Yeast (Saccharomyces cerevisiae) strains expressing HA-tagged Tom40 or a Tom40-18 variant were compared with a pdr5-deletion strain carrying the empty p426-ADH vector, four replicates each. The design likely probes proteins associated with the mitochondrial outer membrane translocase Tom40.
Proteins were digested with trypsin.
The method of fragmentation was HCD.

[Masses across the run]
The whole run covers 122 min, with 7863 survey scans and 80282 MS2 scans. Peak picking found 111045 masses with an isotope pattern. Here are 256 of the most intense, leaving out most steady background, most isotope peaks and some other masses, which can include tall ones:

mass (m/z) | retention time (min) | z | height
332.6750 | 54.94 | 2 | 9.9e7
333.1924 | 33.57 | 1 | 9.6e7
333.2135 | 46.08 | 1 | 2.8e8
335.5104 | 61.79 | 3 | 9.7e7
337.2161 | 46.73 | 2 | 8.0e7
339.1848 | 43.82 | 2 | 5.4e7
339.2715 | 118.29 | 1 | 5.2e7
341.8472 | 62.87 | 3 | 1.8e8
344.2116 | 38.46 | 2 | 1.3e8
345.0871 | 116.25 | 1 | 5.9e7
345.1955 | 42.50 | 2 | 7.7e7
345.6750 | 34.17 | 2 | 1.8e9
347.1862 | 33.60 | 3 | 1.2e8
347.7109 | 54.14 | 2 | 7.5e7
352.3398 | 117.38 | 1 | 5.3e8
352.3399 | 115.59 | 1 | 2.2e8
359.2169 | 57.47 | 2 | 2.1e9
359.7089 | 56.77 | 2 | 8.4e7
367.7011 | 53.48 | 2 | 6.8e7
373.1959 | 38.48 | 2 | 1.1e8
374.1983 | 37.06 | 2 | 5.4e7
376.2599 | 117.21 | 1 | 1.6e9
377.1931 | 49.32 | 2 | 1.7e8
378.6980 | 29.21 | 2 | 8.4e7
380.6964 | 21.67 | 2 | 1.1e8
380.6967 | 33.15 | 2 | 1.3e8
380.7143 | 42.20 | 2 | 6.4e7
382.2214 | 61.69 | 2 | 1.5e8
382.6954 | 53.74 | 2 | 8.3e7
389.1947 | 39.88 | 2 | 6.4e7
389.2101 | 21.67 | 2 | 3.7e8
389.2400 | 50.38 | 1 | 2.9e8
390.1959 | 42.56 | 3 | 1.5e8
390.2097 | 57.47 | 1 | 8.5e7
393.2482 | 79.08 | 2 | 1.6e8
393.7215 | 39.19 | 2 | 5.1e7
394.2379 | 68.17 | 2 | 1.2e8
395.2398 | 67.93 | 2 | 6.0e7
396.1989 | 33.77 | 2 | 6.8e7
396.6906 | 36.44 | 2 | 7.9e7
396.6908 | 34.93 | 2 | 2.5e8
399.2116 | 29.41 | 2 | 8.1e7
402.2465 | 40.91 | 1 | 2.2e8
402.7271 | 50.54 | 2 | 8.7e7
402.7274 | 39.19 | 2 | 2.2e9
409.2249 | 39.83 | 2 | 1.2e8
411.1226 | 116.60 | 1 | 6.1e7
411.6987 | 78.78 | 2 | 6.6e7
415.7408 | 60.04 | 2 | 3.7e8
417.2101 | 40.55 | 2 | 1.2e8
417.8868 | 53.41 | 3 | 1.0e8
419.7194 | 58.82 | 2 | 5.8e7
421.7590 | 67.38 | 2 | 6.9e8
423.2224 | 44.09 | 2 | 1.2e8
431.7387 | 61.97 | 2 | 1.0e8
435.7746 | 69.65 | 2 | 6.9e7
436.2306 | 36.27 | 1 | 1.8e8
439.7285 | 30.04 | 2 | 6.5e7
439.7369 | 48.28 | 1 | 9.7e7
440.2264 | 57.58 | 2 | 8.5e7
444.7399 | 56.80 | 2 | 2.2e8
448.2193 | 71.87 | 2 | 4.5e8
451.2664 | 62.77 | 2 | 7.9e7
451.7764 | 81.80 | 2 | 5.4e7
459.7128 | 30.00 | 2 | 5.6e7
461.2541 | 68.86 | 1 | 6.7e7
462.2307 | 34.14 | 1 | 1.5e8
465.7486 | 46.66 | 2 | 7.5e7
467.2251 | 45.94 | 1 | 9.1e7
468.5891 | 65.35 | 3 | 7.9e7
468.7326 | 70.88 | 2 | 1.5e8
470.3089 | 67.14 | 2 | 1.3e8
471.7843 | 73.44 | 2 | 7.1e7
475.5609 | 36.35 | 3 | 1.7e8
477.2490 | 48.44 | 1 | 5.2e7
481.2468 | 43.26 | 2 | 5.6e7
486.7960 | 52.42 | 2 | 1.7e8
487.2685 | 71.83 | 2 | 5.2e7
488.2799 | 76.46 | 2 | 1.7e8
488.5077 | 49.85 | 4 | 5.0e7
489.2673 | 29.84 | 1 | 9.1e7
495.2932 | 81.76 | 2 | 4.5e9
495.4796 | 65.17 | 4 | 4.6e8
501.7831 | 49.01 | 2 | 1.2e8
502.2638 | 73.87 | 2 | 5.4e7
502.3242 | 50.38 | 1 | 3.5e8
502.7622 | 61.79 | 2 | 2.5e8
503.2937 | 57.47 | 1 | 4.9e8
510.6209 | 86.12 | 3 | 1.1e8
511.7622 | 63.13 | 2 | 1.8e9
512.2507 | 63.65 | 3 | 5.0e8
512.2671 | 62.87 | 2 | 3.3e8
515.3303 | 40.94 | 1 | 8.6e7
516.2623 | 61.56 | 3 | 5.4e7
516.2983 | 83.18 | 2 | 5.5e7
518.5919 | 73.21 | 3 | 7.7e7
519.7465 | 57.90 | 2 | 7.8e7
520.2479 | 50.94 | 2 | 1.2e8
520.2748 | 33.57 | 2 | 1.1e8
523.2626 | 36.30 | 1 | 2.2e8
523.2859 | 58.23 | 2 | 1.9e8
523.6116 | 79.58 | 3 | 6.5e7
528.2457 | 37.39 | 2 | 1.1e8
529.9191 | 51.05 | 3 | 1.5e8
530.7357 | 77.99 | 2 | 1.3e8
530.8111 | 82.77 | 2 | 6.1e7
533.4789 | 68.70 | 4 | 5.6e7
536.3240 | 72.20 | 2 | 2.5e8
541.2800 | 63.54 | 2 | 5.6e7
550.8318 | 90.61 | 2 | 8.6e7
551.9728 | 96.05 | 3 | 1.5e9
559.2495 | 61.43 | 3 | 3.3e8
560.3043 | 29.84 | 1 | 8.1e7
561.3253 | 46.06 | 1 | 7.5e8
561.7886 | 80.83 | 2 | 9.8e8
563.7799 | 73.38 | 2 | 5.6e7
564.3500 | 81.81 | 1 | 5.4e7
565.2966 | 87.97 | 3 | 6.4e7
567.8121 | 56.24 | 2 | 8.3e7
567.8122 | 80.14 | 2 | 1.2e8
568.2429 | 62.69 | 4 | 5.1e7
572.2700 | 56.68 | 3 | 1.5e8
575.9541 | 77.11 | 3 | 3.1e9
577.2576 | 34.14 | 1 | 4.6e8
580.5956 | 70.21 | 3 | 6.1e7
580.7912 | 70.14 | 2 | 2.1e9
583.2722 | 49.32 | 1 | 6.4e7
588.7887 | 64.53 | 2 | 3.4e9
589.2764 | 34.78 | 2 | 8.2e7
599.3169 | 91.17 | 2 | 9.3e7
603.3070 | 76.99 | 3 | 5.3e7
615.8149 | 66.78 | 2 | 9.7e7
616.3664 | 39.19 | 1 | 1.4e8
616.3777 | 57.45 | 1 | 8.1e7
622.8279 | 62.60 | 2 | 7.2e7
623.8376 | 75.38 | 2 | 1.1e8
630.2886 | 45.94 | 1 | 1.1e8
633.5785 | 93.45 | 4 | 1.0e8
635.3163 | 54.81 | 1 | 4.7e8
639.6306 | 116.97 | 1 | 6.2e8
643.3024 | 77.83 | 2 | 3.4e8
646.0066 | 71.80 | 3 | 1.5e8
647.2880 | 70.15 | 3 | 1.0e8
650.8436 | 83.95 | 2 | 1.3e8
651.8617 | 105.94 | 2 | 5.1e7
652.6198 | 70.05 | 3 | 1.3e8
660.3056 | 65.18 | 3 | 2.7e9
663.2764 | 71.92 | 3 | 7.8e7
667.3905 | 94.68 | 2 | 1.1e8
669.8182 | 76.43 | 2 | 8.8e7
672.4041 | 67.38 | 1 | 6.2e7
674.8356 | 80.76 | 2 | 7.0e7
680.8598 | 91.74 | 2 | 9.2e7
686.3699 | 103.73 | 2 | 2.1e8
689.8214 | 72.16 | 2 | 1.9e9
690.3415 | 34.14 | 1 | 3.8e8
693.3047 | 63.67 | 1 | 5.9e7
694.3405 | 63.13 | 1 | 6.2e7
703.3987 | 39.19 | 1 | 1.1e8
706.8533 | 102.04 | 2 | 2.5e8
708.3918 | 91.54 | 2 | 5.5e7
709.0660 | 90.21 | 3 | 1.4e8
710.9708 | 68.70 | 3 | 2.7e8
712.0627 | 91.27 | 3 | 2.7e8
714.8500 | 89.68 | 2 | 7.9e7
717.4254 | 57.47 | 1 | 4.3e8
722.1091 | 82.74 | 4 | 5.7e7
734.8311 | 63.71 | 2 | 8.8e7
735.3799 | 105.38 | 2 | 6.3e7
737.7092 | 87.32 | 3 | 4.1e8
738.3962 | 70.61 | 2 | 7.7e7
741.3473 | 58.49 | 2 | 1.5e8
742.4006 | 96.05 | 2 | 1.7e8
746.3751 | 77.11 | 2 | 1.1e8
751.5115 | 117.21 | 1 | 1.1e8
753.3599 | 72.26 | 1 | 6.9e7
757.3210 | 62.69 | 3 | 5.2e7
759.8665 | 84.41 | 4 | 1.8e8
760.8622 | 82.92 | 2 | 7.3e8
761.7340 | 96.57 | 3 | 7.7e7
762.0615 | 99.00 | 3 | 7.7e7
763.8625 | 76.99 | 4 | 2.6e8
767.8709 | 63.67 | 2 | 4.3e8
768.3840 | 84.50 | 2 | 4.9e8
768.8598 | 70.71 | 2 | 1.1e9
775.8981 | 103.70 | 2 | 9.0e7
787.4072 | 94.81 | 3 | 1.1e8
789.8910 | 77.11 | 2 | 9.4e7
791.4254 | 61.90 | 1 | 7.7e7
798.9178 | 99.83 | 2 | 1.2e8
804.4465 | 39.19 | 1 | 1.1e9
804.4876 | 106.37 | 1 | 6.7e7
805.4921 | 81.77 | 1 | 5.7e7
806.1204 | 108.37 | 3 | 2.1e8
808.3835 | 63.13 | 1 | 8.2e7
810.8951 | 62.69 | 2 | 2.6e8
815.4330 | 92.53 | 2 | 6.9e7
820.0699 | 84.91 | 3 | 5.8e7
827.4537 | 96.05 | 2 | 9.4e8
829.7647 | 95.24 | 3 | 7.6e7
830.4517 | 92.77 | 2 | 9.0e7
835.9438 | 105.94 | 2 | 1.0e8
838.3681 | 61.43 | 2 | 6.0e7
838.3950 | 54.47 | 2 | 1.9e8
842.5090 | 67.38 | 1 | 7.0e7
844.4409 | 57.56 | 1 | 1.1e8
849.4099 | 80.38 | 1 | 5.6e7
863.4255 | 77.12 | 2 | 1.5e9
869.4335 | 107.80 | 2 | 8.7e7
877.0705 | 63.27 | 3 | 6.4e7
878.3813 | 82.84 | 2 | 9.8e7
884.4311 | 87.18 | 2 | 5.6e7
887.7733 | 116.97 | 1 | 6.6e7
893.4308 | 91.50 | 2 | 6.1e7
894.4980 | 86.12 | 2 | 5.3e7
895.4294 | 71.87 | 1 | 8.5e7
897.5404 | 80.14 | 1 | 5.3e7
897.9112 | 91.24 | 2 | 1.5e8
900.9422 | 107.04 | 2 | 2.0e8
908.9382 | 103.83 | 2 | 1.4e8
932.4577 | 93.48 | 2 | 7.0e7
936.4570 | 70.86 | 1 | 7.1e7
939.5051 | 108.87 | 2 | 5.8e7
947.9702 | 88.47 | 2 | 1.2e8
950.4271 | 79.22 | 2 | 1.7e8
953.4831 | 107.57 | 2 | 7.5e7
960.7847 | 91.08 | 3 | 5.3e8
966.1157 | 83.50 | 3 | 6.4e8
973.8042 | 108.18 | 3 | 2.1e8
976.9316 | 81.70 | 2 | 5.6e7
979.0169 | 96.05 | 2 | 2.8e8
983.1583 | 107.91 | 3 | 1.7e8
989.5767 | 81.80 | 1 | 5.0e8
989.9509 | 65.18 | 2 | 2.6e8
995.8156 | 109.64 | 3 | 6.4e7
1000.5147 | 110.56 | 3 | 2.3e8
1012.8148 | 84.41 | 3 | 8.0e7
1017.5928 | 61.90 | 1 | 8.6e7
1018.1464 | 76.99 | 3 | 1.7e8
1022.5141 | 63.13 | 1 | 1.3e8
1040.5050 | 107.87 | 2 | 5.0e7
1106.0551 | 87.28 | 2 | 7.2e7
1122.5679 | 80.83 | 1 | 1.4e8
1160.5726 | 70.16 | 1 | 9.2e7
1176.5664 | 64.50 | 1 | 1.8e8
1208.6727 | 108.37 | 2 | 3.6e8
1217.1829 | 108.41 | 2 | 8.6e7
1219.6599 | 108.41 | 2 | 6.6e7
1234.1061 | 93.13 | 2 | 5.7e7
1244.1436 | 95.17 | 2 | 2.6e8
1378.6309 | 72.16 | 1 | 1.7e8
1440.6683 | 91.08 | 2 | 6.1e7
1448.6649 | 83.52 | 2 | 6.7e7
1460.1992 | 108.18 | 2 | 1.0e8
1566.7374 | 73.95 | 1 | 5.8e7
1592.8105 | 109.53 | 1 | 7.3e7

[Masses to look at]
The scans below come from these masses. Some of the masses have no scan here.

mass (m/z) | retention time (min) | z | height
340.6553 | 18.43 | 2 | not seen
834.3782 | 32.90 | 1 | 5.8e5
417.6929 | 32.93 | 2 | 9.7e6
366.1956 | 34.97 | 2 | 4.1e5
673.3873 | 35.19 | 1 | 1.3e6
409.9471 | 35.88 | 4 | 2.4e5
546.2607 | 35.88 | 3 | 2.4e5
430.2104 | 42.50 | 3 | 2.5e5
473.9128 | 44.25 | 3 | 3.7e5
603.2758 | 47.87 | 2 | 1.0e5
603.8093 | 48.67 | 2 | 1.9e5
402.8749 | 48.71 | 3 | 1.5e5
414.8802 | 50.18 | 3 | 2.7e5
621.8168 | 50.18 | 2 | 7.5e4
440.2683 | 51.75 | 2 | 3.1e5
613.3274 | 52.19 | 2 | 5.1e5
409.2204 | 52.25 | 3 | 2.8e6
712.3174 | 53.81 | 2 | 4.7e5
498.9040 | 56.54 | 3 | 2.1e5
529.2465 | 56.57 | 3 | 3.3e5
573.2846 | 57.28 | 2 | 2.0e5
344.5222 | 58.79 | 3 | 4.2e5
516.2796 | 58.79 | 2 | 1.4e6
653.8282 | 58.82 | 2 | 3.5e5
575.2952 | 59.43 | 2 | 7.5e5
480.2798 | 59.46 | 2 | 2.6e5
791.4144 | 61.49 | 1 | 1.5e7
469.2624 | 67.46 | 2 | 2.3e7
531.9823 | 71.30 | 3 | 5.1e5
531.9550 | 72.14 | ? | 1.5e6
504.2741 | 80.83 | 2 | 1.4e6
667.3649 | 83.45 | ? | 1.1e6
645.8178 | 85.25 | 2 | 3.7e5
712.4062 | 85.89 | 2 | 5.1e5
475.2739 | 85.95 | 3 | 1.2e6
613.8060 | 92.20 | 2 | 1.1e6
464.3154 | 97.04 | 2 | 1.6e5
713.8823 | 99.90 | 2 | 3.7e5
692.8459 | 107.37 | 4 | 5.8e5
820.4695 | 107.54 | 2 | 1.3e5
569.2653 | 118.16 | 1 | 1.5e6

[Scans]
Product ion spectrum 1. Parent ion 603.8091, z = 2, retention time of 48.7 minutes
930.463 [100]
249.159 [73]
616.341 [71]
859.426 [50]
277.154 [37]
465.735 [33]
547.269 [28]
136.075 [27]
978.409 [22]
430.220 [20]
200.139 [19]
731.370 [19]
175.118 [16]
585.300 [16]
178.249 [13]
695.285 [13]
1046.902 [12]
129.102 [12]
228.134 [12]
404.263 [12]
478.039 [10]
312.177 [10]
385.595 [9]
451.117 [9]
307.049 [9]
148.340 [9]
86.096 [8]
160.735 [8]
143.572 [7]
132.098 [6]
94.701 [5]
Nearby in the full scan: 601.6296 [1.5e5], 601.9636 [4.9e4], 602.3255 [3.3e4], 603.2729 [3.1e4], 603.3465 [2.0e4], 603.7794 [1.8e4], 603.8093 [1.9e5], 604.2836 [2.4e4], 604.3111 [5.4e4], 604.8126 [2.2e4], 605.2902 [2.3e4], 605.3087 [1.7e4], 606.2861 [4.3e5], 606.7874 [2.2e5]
Shortlist:
1. LYAGADPDTKR [99%]
Identified fragments:
175.118,y1
404.263,y3
616.341,y5
731.370,y6
859.426,y8
430.220,y8++
930.463,y9
465.735,y9++
547.269,y10++
277.154,b2
249.159,a2
86.096,immonium L/I
136.075,immonium Y

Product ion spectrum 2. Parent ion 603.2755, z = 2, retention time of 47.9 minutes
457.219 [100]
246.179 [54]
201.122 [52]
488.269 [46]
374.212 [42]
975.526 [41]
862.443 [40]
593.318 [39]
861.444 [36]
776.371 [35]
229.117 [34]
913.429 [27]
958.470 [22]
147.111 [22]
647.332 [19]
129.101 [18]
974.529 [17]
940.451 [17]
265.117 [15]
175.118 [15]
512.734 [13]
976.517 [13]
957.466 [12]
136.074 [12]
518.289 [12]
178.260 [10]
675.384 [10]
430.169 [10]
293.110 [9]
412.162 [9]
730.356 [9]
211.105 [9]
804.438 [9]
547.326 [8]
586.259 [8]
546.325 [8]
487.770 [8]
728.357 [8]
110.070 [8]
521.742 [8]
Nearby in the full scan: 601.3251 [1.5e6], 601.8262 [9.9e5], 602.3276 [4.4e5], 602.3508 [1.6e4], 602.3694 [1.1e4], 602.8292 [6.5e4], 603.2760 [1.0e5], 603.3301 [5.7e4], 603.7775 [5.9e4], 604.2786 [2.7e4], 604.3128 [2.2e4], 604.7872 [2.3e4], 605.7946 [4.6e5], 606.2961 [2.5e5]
Shortlist:
1. YEHEEEITR [99%]
Identified fragments:
175.118,y1
518.289,y4
647.332,y5
776.371,y6
913.429,y7
457.219,y7++
521.742,y8++
293.110,b2
430.169,b3
512.734,y8-H2O++
412.162,b3-H2O
265.117,a2
110.070,immonium H
136.074,immonium Y

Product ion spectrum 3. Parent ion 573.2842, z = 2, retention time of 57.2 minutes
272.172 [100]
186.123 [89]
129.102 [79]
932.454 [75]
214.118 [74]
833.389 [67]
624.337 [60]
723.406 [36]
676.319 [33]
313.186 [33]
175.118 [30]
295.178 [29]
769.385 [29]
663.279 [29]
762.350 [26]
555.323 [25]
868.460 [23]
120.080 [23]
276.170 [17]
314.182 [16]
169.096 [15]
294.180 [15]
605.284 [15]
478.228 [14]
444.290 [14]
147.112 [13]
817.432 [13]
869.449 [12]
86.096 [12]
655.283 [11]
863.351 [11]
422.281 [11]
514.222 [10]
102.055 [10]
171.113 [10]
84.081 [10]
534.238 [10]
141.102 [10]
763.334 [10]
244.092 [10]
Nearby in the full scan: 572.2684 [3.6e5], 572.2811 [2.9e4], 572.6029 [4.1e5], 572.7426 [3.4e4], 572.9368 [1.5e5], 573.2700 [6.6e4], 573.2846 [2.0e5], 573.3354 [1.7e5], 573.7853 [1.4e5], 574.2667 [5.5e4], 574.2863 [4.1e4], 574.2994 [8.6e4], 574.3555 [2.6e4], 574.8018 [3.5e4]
Shortlist:
1. NVVAVEM(ox)DPR [99%]
Identified fragments:
175.118,y1
272.172,y2
534.238,y4
663.279,y5
762.350,y6
833.389,y7
932.454,y8
214.118,b2
313.186,b3
769.385,y7-CH4SO
868.460,y8-CH4SO
295.178,b3-H2O
186.123,a2
171.113,int VA
102.055,immonium E

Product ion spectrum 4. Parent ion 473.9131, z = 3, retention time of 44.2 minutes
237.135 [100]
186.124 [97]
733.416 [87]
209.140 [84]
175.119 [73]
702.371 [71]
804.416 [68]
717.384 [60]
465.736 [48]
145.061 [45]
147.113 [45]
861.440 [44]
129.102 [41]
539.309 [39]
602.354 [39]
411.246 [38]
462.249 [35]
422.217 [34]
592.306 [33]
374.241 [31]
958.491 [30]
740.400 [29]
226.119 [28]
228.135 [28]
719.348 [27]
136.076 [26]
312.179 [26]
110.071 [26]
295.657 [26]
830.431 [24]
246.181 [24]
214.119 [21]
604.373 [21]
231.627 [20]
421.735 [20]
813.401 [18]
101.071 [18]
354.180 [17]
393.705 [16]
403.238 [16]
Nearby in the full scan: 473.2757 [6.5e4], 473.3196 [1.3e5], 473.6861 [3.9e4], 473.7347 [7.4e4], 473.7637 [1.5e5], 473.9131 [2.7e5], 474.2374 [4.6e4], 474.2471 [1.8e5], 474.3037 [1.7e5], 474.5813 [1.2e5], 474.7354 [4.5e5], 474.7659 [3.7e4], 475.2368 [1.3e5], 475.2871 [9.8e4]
Shortlist:
1. HVPQQQYQVHR [99%]
Identified fragments:
175.119,y1
312.179,y2
411.246,y3
539.309,y4
702.371,y5
830.431,y6
958.491,y7
592.306,y9++
237.135,b2
462.249,b4
231.627,b4++
295.657,b5++
813.401,y6-NH3
209.140,a2
226.119,int PQ
228.135,int QV
354.180,int PQQ
101.071,immonium Q
110.071,immonium H
136.076,immonium Y

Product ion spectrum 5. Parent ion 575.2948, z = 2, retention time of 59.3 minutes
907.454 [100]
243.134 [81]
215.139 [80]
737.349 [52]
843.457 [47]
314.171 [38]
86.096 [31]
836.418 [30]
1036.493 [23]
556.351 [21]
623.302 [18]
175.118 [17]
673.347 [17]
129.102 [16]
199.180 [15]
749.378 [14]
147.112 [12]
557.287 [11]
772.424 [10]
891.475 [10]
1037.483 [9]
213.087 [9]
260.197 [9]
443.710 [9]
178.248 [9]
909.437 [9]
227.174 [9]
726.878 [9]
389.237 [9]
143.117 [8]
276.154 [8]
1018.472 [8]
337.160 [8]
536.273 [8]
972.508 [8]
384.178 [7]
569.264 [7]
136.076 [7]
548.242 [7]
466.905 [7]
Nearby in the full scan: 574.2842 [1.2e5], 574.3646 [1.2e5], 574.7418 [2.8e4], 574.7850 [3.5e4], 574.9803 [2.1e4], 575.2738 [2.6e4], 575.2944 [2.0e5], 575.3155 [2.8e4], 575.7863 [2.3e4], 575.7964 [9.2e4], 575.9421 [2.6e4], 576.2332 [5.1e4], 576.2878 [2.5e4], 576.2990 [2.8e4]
Shortlist:
1. LEAVNSM(ox)IEK [99%]
Identified fragments:
147.112,y1
276.154,y2
389.237,y3
536.273,y4
623.302,y5
737.349,y6
836.418,y7
907.454,y8
1036.493,y9
243.134,b2
314.171,b3
129.102,y1-H2O
673.347,y6-CH4SO
843.457,y8-CH4SO
1018.472,y9-H2O
215.139,a2
86.096,immonium L/I

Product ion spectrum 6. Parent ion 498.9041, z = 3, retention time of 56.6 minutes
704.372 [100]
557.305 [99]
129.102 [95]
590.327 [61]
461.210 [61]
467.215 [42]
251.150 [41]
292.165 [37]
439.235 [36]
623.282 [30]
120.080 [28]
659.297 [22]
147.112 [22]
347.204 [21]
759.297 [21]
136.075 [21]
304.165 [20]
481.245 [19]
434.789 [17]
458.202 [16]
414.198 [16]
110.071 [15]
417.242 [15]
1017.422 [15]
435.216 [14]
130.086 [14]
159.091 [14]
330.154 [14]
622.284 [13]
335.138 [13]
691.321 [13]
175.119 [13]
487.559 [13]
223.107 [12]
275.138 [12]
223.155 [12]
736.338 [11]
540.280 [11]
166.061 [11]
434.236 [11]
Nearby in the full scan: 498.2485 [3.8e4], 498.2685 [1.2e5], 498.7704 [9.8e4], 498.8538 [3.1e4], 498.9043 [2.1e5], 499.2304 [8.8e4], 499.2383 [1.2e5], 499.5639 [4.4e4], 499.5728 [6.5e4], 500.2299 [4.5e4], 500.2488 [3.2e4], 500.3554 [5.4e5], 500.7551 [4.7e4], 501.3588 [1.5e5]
Shortlist:
1. LHNLEEHDSSWK [99%]
Identified fragments:
147.112,y1
622.284,y5
1017.422,y8
691.321,y11++
461.210,y11+++
251.150,b2
304.165,b5++
129.102,y1-H2O
130.086,y1-NH3
223.155,a2
110.071,immonium H
159.091,immonium W

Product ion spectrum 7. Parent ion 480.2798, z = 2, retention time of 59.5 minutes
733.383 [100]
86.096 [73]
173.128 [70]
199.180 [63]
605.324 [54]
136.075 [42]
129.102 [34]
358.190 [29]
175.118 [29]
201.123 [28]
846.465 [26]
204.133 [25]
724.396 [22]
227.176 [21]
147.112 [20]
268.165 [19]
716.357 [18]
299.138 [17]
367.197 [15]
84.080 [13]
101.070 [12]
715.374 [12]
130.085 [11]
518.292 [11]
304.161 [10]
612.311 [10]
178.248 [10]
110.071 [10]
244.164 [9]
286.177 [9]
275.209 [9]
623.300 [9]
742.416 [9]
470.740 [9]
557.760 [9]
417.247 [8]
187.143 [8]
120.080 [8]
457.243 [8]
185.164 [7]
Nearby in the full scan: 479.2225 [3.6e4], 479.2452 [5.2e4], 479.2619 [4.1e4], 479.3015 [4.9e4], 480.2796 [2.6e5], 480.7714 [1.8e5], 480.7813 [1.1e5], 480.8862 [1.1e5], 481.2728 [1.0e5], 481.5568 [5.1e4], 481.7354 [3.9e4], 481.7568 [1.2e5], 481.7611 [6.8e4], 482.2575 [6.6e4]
Shortlist:
1. ILQSTIER [99%]
Identified fragments:
175.118,y1
304.161,y2
417.247,y3
518.292,y4
605.324,y5
733.383,y6
367.197,y6++
846.465,y7
227.176,b2
715.374,y6-H2O
716.357,y6-NH3
358.190,y6-H2O++
199.180,a2
86.096,immonium L/I
101.070,immonium Q

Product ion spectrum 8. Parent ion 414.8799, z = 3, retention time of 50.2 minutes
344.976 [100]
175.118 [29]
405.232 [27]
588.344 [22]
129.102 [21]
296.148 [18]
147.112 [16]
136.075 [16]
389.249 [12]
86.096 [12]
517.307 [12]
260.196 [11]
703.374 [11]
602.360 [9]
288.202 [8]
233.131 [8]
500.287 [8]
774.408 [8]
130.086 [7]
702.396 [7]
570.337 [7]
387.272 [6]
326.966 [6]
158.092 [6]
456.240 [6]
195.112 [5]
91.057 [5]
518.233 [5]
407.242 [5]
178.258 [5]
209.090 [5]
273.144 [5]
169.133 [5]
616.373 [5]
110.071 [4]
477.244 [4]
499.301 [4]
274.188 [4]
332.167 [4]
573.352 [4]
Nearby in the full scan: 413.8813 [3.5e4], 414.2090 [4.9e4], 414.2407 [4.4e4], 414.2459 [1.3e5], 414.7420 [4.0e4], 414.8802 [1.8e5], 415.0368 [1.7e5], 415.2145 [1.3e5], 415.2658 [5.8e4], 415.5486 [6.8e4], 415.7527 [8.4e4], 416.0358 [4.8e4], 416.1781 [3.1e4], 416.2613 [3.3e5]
Shortlist:
1. M(ox)LAHAN(deam)AQTIR [98%]
Identified fragments:
175.118,y1
288.202,y2
389.249,y3
517.307,y4
588.344,y5
703.374,y6
774.408,y7
456.240,y8++
158.092,y1-NH3
499.301,y4-H2O
570.337,y5-H2O
233.131,a2
86.096,immonium L/I
110.071,immonium H

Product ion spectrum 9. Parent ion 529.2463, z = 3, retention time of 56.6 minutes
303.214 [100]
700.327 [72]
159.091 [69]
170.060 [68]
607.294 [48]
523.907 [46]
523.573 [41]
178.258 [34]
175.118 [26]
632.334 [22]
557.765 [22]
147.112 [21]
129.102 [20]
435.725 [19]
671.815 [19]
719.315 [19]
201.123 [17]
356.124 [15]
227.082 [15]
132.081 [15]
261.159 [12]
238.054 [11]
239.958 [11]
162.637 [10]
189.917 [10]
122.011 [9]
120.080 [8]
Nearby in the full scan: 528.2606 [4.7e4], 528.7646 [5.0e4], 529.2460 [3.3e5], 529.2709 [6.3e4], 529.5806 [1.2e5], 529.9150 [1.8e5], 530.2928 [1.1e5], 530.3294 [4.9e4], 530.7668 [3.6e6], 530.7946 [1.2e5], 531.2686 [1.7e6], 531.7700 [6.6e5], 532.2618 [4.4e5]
Shortlist:
1. WGEVEDTHDVDKR [99%]
Identified fragments:
175.118,y1
303.214,y2
632.334,y5
435.725,y7++
557.765,y9++
607.294,y10++
671.815,y11++
700.327,y12++
523.573,precursor-NH3+++
159.091,immonium W
523.907,precursor-NH3+++ iso1

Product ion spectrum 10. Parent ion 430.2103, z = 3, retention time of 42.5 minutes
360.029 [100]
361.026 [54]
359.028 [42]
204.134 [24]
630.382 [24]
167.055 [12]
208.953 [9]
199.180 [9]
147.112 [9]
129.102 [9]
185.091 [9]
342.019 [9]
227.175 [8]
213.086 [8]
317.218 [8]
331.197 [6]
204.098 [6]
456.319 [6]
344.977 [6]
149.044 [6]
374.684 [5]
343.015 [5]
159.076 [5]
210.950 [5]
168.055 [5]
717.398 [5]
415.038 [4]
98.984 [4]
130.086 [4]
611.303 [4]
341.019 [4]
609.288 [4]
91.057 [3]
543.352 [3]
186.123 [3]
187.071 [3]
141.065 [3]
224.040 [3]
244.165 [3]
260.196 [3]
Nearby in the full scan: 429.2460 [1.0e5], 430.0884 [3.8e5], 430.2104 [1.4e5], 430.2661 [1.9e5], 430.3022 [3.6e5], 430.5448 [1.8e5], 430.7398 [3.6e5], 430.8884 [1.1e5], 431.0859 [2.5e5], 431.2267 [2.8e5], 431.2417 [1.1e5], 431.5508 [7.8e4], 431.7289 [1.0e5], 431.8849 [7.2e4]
Shortlist:
1. GEKEVHGEFEK [90%]
Identified fragments:
147.112,y1
609.288,y5
187.071,b2
129.102,y1-H2O
130.086,y1-NH3
159.076,a2

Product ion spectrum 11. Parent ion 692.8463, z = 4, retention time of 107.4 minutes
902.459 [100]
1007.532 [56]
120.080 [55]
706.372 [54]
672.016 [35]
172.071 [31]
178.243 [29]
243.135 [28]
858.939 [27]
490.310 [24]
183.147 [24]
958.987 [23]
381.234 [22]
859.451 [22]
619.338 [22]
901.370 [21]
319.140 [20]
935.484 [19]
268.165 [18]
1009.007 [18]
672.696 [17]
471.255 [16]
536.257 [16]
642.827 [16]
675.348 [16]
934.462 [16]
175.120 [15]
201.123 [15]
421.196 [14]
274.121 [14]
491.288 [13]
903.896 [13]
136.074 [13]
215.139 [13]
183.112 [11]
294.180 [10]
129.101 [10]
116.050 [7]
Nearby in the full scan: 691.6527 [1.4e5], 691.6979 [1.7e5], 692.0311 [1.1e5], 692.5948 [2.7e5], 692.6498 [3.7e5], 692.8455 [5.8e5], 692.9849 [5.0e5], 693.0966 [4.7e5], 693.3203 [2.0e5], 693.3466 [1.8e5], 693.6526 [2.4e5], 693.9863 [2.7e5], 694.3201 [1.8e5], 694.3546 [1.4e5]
Shortlist:
1. GNFFSSNPISSFVVDTYKQLHSHR with an M+1 precursor [90%]
Identified fragments:
175.120,y1
642.827,y10++
858.939,y14++
902.459,y15++
958.987,y16++
1007.532,y17++
672.016,y17+++
172.071,b2
319.140,b3
183.112,int IS-H2O
201.123,int IS
120.080,immonium F
136.074,immonium Y

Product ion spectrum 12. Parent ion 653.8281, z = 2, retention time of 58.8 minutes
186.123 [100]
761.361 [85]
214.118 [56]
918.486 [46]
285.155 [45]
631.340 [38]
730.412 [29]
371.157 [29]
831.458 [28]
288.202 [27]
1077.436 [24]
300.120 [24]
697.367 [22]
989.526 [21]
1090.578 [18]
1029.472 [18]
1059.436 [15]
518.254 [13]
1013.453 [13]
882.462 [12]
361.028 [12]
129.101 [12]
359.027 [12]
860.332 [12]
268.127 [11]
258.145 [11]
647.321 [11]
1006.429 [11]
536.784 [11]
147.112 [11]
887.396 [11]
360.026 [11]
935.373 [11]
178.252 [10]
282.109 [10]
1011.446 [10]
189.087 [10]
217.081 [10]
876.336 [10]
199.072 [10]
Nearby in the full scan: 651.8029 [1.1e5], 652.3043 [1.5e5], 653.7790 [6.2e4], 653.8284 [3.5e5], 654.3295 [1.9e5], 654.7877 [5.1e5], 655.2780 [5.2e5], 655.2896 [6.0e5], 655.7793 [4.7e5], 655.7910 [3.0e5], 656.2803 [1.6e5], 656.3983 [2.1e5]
Shortlist:
1. ESTASTVLNEQK [99%]
Identified fragments:
147.112,y1
518.254,y4
631.340,y5
730.412,y6
831.458,y7
918.486,y8
989.526,y9
1090.578,y10
217.081,b2
129.101,y1-H2O
258.145,y2-NH3
536.784,y10-H2O++
199.072,b2-H2O
300.120,b3-H2O
371.157,b4-H2O
189.087,a2

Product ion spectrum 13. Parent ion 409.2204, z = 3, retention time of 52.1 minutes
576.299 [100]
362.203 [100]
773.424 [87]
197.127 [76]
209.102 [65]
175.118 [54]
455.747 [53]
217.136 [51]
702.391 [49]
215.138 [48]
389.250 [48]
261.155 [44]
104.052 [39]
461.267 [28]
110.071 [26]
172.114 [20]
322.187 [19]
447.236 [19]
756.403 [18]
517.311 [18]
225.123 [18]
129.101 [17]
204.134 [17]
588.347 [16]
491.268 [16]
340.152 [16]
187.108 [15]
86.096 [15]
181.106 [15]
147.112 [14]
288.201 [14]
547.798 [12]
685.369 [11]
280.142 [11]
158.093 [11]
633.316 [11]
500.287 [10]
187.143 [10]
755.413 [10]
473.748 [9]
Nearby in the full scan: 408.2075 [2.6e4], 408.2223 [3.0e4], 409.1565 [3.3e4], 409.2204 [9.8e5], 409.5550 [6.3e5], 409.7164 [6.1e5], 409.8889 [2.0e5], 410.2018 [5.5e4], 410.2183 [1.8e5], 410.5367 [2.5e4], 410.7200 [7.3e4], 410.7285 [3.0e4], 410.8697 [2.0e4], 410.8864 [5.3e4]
Relative to scan 8, the neutral mass is about 16.98 Da lighter. Recurring here: that scan's y1, y2, y3, y4 and y5.
Shortlist:
1. MLAHANAQTIR [99%]
Identified fragments:
175.118,y1
288.201,y2
389.250,y3
517.311,y4
588.347,y5
702.391,y6
773.424,y7
455.747,y8++
491.268,y9++
547.798,y10++
158.093,y1-NH3
500.287,y4-NH3
685.369,y6-NH3
755.413,y7-H2O
756.403,y7-NH3
447.236,y8-NH3++
217.136,a2
187.143,int TI-CO
197.127,int TI-H2O
209.102,int AH
215.138,int TI
280.142,int AHA
322.187,int LAH
86.096,immonium L/I
104.052,immonium M
110.071,immonium H

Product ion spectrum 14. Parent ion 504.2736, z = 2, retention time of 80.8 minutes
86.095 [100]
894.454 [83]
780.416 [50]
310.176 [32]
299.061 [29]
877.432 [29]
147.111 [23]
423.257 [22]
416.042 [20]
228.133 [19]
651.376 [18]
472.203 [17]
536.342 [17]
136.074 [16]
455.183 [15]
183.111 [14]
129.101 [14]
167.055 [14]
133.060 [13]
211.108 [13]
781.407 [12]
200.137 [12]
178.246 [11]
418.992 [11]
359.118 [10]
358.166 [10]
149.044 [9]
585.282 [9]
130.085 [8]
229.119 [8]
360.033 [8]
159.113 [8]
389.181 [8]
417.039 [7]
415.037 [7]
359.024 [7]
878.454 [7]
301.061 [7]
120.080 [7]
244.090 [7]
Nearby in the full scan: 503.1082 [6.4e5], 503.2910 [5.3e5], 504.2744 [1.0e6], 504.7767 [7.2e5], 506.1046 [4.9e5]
Shortlist:
1. DNELLIYK [99%]
Identified fragments:
147.111,y1
310.176,y2
423.257,y3
536.342,y4
359.118,b3
472.203,b4
585.282,b5
129.101,y1-H2O
130.085,y1-NH3
455.183,b4-NH3
86.095,immonium L/I
136.074,immonium Y

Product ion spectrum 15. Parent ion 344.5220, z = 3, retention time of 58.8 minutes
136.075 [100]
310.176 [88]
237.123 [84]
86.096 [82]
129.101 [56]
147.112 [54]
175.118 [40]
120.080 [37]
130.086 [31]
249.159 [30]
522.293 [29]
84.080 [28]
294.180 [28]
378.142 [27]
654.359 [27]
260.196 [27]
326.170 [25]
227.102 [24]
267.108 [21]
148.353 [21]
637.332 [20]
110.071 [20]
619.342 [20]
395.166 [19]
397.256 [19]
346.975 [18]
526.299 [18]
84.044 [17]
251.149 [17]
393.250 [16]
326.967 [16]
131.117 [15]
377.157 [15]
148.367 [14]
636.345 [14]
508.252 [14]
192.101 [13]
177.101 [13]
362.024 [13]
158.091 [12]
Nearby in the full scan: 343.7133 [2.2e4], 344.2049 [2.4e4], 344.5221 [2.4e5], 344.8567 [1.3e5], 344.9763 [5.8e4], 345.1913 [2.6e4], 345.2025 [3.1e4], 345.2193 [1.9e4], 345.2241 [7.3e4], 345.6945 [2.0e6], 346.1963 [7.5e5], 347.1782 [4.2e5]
Shortlist:
1. TYLQEHIK [99%]
Identified fragments:
147.112,y1
260.196,y2
397.256,y3
526.299,y4
654.359,y5
129.101,y1-H2O
130.086,y1-NH3
636.345,y5-H2O
637.332,y5-NH3
237.123,a2
251.149,int HI
267.108,int EH
377.157,int QEH-H2O
395.166,int QEH
508.252,int LQEH
84.044,immonium E-H2O
84.080,immonium K-NH3
86.096,immonium L/I
110.071,immonium H
136.075,immonium Y

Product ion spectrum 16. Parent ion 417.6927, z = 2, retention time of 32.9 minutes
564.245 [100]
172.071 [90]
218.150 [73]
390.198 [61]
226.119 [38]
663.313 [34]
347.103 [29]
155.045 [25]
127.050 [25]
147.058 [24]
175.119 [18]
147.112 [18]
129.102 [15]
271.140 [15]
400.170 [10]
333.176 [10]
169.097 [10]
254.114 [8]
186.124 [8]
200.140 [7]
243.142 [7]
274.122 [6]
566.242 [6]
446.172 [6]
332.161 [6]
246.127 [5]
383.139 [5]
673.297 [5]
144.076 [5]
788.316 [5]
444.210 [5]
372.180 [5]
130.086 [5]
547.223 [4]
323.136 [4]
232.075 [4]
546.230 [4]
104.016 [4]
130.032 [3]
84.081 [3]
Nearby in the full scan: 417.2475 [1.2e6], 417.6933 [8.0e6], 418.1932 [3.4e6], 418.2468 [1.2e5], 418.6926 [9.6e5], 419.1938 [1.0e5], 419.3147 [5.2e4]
Shortlist:
1. GNVC[+71.0371]GDAK [90%]
Identified fragments:
147.112,y1
218.150,y2
333.176,y3
390.198,y4
564.245,y5
663.313,y6
332.161,y6++
172.071,b2
271.140,b3
129.102,y1-H2O
130.086,y1-NH3
200.140,y2-H2O
546.230,y5-H2O
547.223,y5-NH3
155.045,b2-NH3
254.114,b3-NH3
144.076,a2
243.142,a3
232.075,int C[+71.0371]G
246.127,int VC[+71.0371]-CO
274.122,int VC[+71.0371]
347.103,int C[+71.0371]GD
446.172,int VC[+71.0371]GD
84.081,immonium K-NH3

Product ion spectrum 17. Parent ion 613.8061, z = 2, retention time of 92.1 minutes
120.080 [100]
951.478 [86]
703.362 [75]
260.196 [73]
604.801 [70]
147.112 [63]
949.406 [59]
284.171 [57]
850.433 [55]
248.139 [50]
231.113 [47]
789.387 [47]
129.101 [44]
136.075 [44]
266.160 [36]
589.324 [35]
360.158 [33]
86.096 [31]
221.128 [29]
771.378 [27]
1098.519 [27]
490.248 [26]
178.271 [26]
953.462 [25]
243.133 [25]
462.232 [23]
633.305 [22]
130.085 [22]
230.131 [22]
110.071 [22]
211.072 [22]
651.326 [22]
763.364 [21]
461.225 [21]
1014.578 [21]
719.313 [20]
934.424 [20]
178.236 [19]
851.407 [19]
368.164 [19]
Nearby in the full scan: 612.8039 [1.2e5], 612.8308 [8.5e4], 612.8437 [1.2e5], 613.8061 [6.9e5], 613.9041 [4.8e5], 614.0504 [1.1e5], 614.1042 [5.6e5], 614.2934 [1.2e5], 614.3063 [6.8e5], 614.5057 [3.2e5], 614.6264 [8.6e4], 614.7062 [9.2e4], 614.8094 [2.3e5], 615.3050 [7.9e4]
Shortlist:
1. QFTFNVDDIK [99%]
Identified fragments:
147.112,y1
260.196,y2
490.248,y4
589.324,y5
703.362,y6
850.433,y7
951.478,y8
129.101,y1-H2O
130.085,y1-NH3
360.158,b3-NH3
949.406,b8-H2O
248.139,a2
604.801,precursor-H2O++
462.232,int TFNV
86.096,immonium L/I
120.080,immonium F

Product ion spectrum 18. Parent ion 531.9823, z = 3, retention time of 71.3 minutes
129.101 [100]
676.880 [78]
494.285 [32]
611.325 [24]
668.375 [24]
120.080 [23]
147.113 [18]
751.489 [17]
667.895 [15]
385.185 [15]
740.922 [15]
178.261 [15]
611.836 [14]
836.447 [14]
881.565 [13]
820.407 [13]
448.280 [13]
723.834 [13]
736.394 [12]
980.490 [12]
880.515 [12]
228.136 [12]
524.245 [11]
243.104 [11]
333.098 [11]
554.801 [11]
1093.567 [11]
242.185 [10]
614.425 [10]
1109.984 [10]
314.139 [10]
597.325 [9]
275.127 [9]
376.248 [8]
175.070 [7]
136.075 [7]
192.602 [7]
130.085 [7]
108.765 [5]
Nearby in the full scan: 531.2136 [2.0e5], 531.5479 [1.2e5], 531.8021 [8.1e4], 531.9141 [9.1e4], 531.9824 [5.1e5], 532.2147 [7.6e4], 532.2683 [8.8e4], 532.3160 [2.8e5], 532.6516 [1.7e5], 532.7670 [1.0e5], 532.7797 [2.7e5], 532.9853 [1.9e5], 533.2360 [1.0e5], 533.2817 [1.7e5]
Shortlist:
1. LKGSTNLEHIQIIK [99%]
Identified fragments:
147.113,y1
614.425,y5
751.489,y6
376.248,y6++
880.515,y7
676.880,y12++
740.922,y13++
494.285,y13+++
242.185,b2
611.325,b11++
129.101,y1-H2O
130.085,y1-NH3
668.375,y12-NH3++

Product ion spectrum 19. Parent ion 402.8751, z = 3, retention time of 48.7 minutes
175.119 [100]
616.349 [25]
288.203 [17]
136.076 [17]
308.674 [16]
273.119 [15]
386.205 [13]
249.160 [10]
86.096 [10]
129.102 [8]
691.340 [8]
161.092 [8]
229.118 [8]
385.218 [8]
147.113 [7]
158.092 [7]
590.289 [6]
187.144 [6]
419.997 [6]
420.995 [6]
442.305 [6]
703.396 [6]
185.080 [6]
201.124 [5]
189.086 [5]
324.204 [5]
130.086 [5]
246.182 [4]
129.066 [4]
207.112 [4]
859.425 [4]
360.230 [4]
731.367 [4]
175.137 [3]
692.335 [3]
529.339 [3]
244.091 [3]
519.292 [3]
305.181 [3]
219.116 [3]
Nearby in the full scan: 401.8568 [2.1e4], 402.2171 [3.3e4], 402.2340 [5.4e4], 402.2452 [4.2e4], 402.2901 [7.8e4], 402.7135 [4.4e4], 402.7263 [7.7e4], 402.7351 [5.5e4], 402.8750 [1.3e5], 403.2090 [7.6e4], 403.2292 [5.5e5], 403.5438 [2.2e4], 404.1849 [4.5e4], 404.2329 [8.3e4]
Same neutral mass as scan 1, in a different charge state and at about the same time. The peaks in common include that scan's y1, y5, y6 and y8.
Shortlist:
1. LYAGADPDTKR [99%]
Identified fragments:
175.119,y1
519.292,y4
616.349,y5
308.674,y5++
731.367,y6
859.425,y8
158.092,y1-NH3
249.160,a2
129.066,int AG
244.091,int GAD
86.096,immonium L/I
136.076,immonium Y

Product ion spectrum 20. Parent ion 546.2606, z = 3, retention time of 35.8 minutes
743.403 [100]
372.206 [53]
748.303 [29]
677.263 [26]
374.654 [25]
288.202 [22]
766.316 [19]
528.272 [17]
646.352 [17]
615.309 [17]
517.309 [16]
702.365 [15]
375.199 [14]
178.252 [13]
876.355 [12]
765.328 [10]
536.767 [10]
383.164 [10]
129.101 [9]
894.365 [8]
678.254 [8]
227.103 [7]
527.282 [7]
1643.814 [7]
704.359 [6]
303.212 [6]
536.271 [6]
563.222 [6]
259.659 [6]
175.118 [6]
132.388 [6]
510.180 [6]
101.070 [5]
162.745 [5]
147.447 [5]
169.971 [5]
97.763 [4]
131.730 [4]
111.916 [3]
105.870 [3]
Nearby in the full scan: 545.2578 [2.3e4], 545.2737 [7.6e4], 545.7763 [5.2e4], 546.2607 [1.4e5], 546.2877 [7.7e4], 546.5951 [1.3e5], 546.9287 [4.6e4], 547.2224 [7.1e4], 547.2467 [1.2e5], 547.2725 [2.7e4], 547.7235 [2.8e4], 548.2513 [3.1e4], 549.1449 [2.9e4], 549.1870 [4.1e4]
Shortlist:
1. EGQEHNAQPEVDRK [90%]
Identified fragments:
303.212,y2
517.309,y4
646.352,y5
743.403,y6
372.206,y6++
766.316,b7
894.365,b8
129.101,y1-H2O
563.222,b5-H2O
677.263,b6-H2O
678.254,b6-NH3
748.303,b7-H2O
374.654,b7-H2O++
876.355,b8-H2O
227.103,int PE
101.070,immonium Q

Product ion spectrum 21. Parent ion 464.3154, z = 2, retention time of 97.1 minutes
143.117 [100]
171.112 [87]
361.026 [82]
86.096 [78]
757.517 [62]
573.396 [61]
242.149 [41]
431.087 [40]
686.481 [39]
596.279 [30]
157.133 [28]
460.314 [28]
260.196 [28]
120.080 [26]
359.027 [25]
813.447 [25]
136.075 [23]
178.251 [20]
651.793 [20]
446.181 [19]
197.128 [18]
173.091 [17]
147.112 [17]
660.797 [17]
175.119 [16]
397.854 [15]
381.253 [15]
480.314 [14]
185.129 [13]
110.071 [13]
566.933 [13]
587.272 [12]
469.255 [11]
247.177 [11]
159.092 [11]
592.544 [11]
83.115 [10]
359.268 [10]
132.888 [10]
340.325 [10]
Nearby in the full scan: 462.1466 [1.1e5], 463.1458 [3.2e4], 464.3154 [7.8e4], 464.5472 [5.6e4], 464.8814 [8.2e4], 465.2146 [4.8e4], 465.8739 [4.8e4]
Shortlist:
1. GLAIITVLK [99%]
Identified fragments:
147.112,y1
260.196,y2
359.268,y3
460.314,y4
573.396,y5
686.481,y6
757.517,y7
171.112,b2
242.149,b3
143.117,a2
157.133,int LA-CO
185.129,int LA
86.096,immonium L/I

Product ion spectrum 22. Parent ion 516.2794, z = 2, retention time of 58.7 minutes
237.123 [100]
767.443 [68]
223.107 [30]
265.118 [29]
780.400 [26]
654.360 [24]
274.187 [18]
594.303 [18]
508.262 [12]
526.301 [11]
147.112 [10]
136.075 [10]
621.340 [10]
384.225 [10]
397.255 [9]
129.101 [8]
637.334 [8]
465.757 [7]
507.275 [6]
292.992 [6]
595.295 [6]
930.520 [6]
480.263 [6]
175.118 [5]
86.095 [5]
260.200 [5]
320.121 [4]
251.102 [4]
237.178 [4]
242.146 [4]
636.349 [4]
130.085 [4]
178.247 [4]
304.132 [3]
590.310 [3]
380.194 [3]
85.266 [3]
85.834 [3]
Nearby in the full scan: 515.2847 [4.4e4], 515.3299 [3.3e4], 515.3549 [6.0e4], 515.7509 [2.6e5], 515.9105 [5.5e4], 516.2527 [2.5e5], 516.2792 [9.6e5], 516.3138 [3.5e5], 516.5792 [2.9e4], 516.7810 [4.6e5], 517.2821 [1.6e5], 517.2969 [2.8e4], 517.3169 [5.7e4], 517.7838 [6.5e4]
The same neutral mass as scan 15, at another charge and at about the same time. The peaks in common include that scan's y1, y2, y3, y4 and y5.
Shortlist:
1. TYLQEHIK [99%]
Identified fragments:
147.112,y1
260.200,y2
397.255,y3
526.301,y4
654.360,y5
767.443,y6
384.225,y6++
930.520,y7
465.757,y7++
265.118,b2
129.101,y1-H2O
130.085,y1-NH3
636.349,y5-H2O
637.334,y5-NH3
237.123,a2
507.275,precursor-H2O++
380.194,int EHI
86.095,immonium L/I
136.075,immonium Y

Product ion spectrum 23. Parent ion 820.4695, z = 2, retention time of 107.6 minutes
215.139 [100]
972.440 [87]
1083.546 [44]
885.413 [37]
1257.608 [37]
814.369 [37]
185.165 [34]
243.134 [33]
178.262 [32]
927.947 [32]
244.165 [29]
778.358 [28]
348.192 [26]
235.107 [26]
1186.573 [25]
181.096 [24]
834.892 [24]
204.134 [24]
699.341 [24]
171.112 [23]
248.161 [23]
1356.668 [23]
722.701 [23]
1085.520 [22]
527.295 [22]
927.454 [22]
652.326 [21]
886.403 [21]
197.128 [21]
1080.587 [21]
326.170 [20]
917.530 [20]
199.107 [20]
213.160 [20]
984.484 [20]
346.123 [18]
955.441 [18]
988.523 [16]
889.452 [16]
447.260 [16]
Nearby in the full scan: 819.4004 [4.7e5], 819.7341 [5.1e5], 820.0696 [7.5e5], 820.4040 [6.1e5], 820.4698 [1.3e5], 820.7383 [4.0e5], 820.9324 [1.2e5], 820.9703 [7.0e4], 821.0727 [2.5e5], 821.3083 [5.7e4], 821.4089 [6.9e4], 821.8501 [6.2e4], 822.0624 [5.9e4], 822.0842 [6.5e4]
Shortlist:
1. SFIVLYLTSTTGLPK [90%]
Identified fragments:
244.165,y2
917.530,y9
1080.587,y10
235.107,b2
348.192,b3
447.260,b4

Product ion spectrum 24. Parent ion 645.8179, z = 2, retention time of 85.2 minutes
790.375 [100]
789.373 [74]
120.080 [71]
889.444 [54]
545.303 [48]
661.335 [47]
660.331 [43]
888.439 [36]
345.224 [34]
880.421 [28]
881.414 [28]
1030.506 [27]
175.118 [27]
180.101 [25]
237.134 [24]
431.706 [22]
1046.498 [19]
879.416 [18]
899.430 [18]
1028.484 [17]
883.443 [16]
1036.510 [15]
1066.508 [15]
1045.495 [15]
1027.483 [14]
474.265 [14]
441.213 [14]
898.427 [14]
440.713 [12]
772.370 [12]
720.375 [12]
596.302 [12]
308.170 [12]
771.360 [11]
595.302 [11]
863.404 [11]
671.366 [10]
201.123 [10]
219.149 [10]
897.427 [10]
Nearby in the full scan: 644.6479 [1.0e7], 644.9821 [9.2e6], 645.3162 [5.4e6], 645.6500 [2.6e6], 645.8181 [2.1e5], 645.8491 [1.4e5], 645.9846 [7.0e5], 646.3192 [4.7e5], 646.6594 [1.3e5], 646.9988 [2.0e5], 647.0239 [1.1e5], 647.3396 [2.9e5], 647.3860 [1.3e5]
Shortlist:
1. LM(ox)FYTIETEK [80%]
2. LSQSSQDSSPVR [10%]
Different peptides fit this precursor.
Identified fragments, taking the likeliest candidate:
720.375,y6
883.443,y7
1030.506,y8
120.080,immonium F

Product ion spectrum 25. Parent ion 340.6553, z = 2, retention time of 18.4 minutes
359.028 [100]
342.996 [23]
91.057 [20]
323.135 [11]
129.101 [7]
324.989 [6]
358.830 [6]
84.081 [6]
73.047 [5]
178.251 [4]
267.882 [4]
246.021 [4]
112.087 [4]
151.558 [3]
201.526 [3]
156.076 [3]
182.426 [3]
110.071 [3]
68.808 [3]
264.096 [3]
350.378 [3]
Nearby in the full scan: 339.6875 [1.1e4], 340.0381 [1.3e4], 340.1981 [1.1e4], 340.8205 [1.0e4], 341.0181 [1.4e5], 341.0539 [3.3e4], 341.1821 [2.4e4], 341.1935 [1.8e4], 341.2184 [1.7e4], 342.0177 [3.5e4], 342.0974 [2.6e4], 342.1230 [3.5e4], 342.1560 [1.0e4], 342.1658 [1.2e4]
Shortlist: no reliable match

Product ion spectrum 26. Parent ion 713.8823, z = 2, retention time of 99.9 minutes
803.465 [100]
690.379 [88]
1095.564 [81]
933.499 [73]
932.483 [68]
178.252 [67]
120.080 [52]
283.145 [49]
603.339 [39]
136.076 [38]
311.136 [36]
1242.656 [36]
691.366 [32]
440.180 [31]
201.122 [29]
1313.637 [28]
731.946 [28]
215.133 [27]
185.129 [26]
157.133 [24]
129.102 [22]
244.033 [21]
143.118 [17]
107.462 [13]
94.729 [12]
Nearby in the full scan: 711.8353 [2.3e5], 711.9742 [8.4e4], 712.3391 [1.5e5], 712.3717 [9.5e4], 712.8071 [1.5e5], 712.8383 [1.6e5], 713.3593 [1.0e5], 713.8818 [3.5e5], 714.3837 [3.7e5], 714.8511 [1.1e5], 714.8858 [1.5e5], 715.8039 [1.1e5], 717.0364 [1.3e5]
Shortlist:
1. IAFYEISSEVIR [90%]
Identified fragments:
603.339,y5
690.379,y6
803.465,y7
1095.564,y9
1242.656,y10
185.129,b2
157.133,a2
201.122,int IS
440.180,int FYE
120.080,immonium F
136.076,immonium Y

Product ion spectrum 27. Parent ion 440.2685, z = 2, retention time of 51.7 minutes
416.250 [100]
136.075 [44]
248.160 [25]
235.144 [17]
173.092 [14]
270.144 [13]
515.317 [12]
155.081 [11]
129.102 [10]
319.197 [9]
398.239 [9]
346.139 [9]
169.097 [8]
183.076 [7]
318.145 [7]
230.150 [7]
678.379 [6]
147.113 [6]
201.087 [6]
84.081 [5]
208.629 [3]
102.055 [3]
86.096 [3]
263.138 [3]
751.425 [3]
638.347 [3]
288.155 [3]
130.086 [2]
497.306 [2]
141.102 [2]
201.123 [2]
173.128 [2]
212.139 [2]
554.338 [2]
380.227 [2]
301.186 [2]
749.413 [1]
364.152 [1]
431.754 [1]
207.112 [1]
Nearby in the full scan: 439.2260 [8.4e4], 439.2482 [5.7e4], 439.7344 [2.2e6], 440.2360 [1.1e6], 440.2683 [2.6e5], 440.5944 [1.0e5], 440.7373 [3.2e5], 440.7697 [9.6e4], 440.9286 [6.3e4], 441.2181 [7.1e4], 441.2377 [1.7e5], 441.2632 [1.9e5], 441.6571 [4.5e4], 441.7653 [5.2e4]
Shortlist:
1. KLINYTK [65%]
2. KLYQSLK [15%]
Different peptides fit this precursor.
Identified fragments, taking the likeliest candidate:
147.113,y1
248.160,y2
263.138,y4++
638.347,y5
751.425,y6
129.102,y1-H2O
130.086,y1-NH3
230.150,y2-H2O
431.754,precursor-NH3++
84.081,immonium K-NH3
86.096,immonium L/I
136.075,immonium Y
Probably co-isolated: EAYVPATK [z=2] - b2 201.087, y3 319.197, b3 364.152, y4 416.250, y5 515.317, y6 678.379, y7 749.413

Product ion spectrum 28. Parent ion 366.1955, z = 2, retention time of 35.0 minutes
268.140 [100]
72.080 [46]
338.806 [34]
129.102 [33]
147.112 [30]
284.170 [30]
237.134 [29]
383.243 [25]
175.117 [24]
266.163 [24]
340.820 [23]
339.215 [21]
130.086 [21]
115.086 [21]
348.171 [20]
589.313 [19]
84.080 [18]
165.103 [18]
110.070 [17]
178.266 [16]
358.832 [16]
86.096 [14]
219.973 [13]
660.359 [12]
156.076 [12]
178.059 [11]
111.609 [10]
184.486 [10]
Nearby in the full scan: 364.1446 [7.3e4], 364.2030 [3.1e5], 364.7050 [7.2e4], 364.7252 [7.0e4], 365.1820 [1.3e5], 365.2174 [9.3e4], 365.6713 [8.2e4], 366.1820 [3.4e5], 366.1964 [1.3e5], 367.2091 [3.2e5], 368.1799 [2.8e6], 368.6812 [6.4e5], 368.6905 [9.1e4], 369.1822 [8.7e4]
Shortlist:
1. AATGFHK [80%]
Identified fragments:
147.112,y1
284.170,y2
589.313,y5
660.359,y6
129.102,y1-H2O
130.086,y1-NH3
266.163,y2-H2O
115.086,a2
84.080,immonium K-NH3
110.070,immonium H

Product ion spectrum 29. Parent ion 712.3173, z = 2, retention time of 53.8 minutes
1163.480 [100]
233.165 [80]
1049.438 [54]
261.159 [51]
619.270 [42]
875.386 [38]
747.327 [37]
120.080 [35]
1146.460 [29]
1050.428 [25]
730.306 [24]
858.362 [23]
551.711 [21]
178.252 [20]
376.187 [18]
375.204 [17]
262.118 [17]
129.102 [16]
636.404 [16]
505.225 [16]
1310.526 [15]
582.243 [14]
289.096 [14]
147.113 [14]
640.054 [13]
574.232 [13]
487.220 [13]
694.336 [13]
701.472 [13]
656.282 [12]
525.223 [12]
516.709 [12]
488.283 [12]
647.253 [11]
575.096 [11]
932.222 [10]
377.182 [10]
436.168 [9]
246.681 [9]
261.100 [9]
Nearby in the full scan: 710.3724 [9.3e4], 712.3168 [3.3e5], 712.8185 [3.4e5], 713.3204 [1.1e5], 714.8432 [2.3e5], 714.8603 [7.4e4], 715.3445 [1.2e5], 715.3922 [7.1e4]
Shortlist:
1. IFNC[+71.0371]QQNENDK [90%]
Identified fragments:
147.113,y1
376.187,y3
505.225,y4
619.270,y5
747.327,y6
875.386,y7
1049.438,y8
525.223,y8++
1163.480,y9
582.243,y9++
1310.526,y10
261.159,b2
375.204,b3
129.102,y1-H2O
487.220,y4-H2O
730.306,y6-NH3
858.362,y7-NH3
516.709,y8-NH3++
1146.460,y9-NH3
647.253,y10-NH3++
233.165,a2
261.100,int NC[+71.0371]-CO
262.118,int FN
289.096,int NC[+71.0371]
436.168,int FNC[+71.0371]
120.080,immonium F

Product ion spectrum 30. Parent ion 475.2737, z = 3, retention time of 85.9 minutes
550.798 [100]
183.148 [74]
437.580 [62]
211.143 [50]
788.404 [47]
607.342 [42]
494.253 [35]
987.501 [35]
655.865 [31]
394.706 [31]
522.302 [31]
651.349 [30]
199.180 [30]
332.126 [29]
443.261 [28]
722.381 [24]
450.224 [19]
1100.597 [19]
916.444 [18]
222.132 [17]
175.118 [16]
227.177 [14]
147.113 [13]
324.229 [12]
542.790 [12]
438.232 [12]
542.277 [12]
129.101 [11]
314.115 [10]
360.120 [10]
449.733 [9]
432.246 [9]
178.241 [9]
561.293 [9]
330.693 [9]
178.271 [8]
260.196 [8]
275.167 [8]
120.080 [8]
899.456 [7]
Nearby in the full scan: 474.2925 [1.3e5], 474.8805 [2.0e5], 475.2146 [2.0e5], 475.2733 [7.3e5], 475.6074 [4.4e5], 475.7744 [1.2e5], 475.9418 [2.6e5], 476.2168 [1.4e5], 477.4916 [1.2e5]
Shortlist:
1. IPILAQHESFLR [99%]
Identified fragments:
175.118,y1
522.302,y4
651.349,y5
788.404,y6
394.706,y6++
987.501,y8
494.253,y8++
1100.597,y9
550.798,y9++
607.342,y10++
655.865,y11++
437.580,y11+++
211.143,b2
324.229,b3
449.733,y7-H2O++
450.224,y7-NH3++
542.277,y9-NH3++
183.148,a2
199.180,int IL-CO
227.177,int IL
120.080,immonium F

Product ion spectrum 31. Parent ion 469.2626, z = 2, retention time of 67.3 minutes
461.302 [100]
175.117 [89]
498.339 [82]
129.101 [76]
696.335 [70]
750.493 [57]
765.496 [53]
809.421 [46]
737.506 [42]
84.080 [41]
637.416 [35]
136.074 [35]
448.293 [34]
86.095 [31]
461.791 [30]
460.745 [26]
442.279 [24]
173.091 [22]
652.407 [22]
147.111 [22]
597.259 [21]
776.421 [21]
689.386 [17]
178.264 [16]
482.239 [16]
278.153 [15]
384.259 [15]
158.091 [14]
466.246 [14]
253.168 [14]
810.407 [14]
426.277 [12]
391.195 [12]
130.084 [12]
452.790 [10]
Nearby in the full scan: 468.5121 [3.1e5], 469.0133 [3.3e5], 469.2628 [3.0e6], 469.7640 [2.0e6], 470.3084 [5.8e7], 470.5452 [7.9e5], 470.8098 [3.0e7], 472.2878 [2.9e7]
Shortlist:
1. KIVDGFMK [99%]
Identified fragments:
147.111,y1
278.153,y2
482.239,y4
597.259,y5
696.335,y6
809.421,y7
129.101,y1-H2O
130.084,y1-NH3
460.745,precursor-NH3++
84.080,immonium K-NH3
86.095,immonium L/I

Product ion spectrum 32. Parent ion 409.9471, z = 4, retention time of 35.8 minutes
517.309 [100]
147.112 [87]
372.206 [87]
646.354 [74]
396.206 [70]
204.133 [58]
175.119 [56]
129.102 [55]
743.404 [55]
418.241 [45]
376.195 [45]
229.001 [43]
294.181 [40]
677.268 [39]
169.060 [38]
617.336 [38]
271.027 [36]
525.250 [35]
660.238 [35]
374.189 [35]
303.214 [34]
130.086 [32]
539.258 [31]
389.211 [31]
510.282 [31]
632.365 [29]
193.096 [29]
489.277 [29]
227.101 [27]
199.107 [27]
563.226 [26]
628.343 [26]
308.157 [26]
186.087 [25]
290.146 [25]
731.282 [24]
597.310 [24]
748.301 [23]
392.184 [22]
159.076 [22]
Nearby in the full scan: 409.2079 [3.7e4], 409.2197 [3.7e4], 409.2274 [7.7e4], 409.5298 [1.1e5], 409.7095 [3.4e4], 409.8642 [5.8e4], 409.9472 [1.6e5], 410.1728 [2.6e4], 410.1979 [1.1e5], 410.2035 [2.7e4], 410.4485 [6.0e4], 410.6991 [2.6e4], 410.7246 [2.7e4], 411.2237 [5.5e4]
The same neutral mass as scan 20, in a different charge state and at about the same time. The peaks in common include that scan's y2, y4, y5, y6 and y6++.
Shortlist:
1. EGQEHNAQPEVDRK [99%]
Identified fragments:
147.112,y1
303.214,y2
418.241,y3
517.309,y4
646.354,y5
743.404,y6
372.206,y6++
597.310,y10++
129.102,y1-H2O
130.086,y1-NH3
628.343,y5-H2O
169.060,b2-H2O
563.226,b5-H2O
677.268,b6-H2O
748.301,b7-H2O
159.076,a2
186.087,int GQ
199.107,int PE-CO
227.101,int PE

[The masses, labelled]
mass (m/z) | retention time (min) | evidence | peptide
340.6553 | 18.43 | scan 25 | unassigned
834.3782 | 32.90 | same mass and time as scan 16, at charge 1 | GNVC[+71.0371]GDAK
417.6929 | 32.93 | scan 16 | GNVC[+71.0371]GDAK
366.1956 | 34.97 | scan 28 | AATGFHK (uncertain)
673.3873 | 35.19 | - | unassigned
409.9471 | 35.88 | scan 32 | EGQEHNAQPEVDRK
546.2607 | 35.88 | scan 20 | EGQEHNAQPEVDRK
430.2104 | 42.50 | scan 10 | GEKEVHGEFEK
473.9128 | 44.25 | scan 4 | HVPQQQYQVHR
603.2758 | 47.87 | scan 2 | YEHEEEITR
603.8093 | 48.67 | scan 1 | LYAGADPDTKR
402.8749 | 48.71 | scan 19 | LYAGADPDTKR
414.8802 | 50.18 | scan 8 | M(ox)LAHAN(deam)AQTIR
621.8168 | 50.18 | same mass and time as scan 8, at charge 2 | M(ox)LAHAN(deam)AQTIR
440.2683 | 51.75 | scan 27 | KLINYTK (uncertain)
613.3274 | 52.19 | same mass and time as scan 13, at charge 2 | MLAHANAQTIR
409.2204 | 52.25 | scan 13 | MLAHANAQTIR
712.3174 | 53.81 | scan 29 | IFNC[+71.0371]QQNENDK
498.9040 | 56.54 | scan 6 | LHNLEEHDSSWK
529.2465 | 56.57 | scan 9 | WGEVEDTHDVDKR
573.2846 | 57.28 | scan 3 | NVVAVEM(ox)DPR
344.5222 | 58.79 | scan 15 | TYLQEHIK
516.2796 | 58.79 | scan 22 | TYLQEHIK
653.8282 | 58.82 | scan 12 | ESTASTVLNEQK
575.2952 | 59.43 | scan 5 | LEAVNSM(ox)IEK
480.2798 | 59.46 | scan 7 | ILQSTIER
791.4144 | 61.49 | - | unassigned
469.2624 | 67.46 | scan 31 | KIVDGFMK
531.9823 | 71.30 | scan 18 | LKGSTNLEHIQIIK
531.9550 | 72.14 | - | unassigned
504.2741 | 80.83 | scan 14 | DNELLIYK
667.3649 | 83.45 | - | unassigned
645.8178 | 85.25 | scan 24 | LM(ox)FYTIETEK (uncertain)
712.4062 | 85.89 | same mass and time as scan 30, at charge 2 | IPILAQHESFLR
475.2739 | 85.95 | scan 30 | IPILAQHESFLR
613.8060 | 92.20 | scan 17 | QFTFNVDDIK
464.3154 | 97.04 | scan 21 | GLAIITVLK
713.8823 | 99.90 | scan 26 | IAFYEISSEVIR
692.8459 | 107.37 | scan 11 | GNFFSSNPISSFVVDTYKQLHSHR with an M+1 precursor
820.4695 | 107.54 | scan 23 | SFIVLYLTSTTGLPK
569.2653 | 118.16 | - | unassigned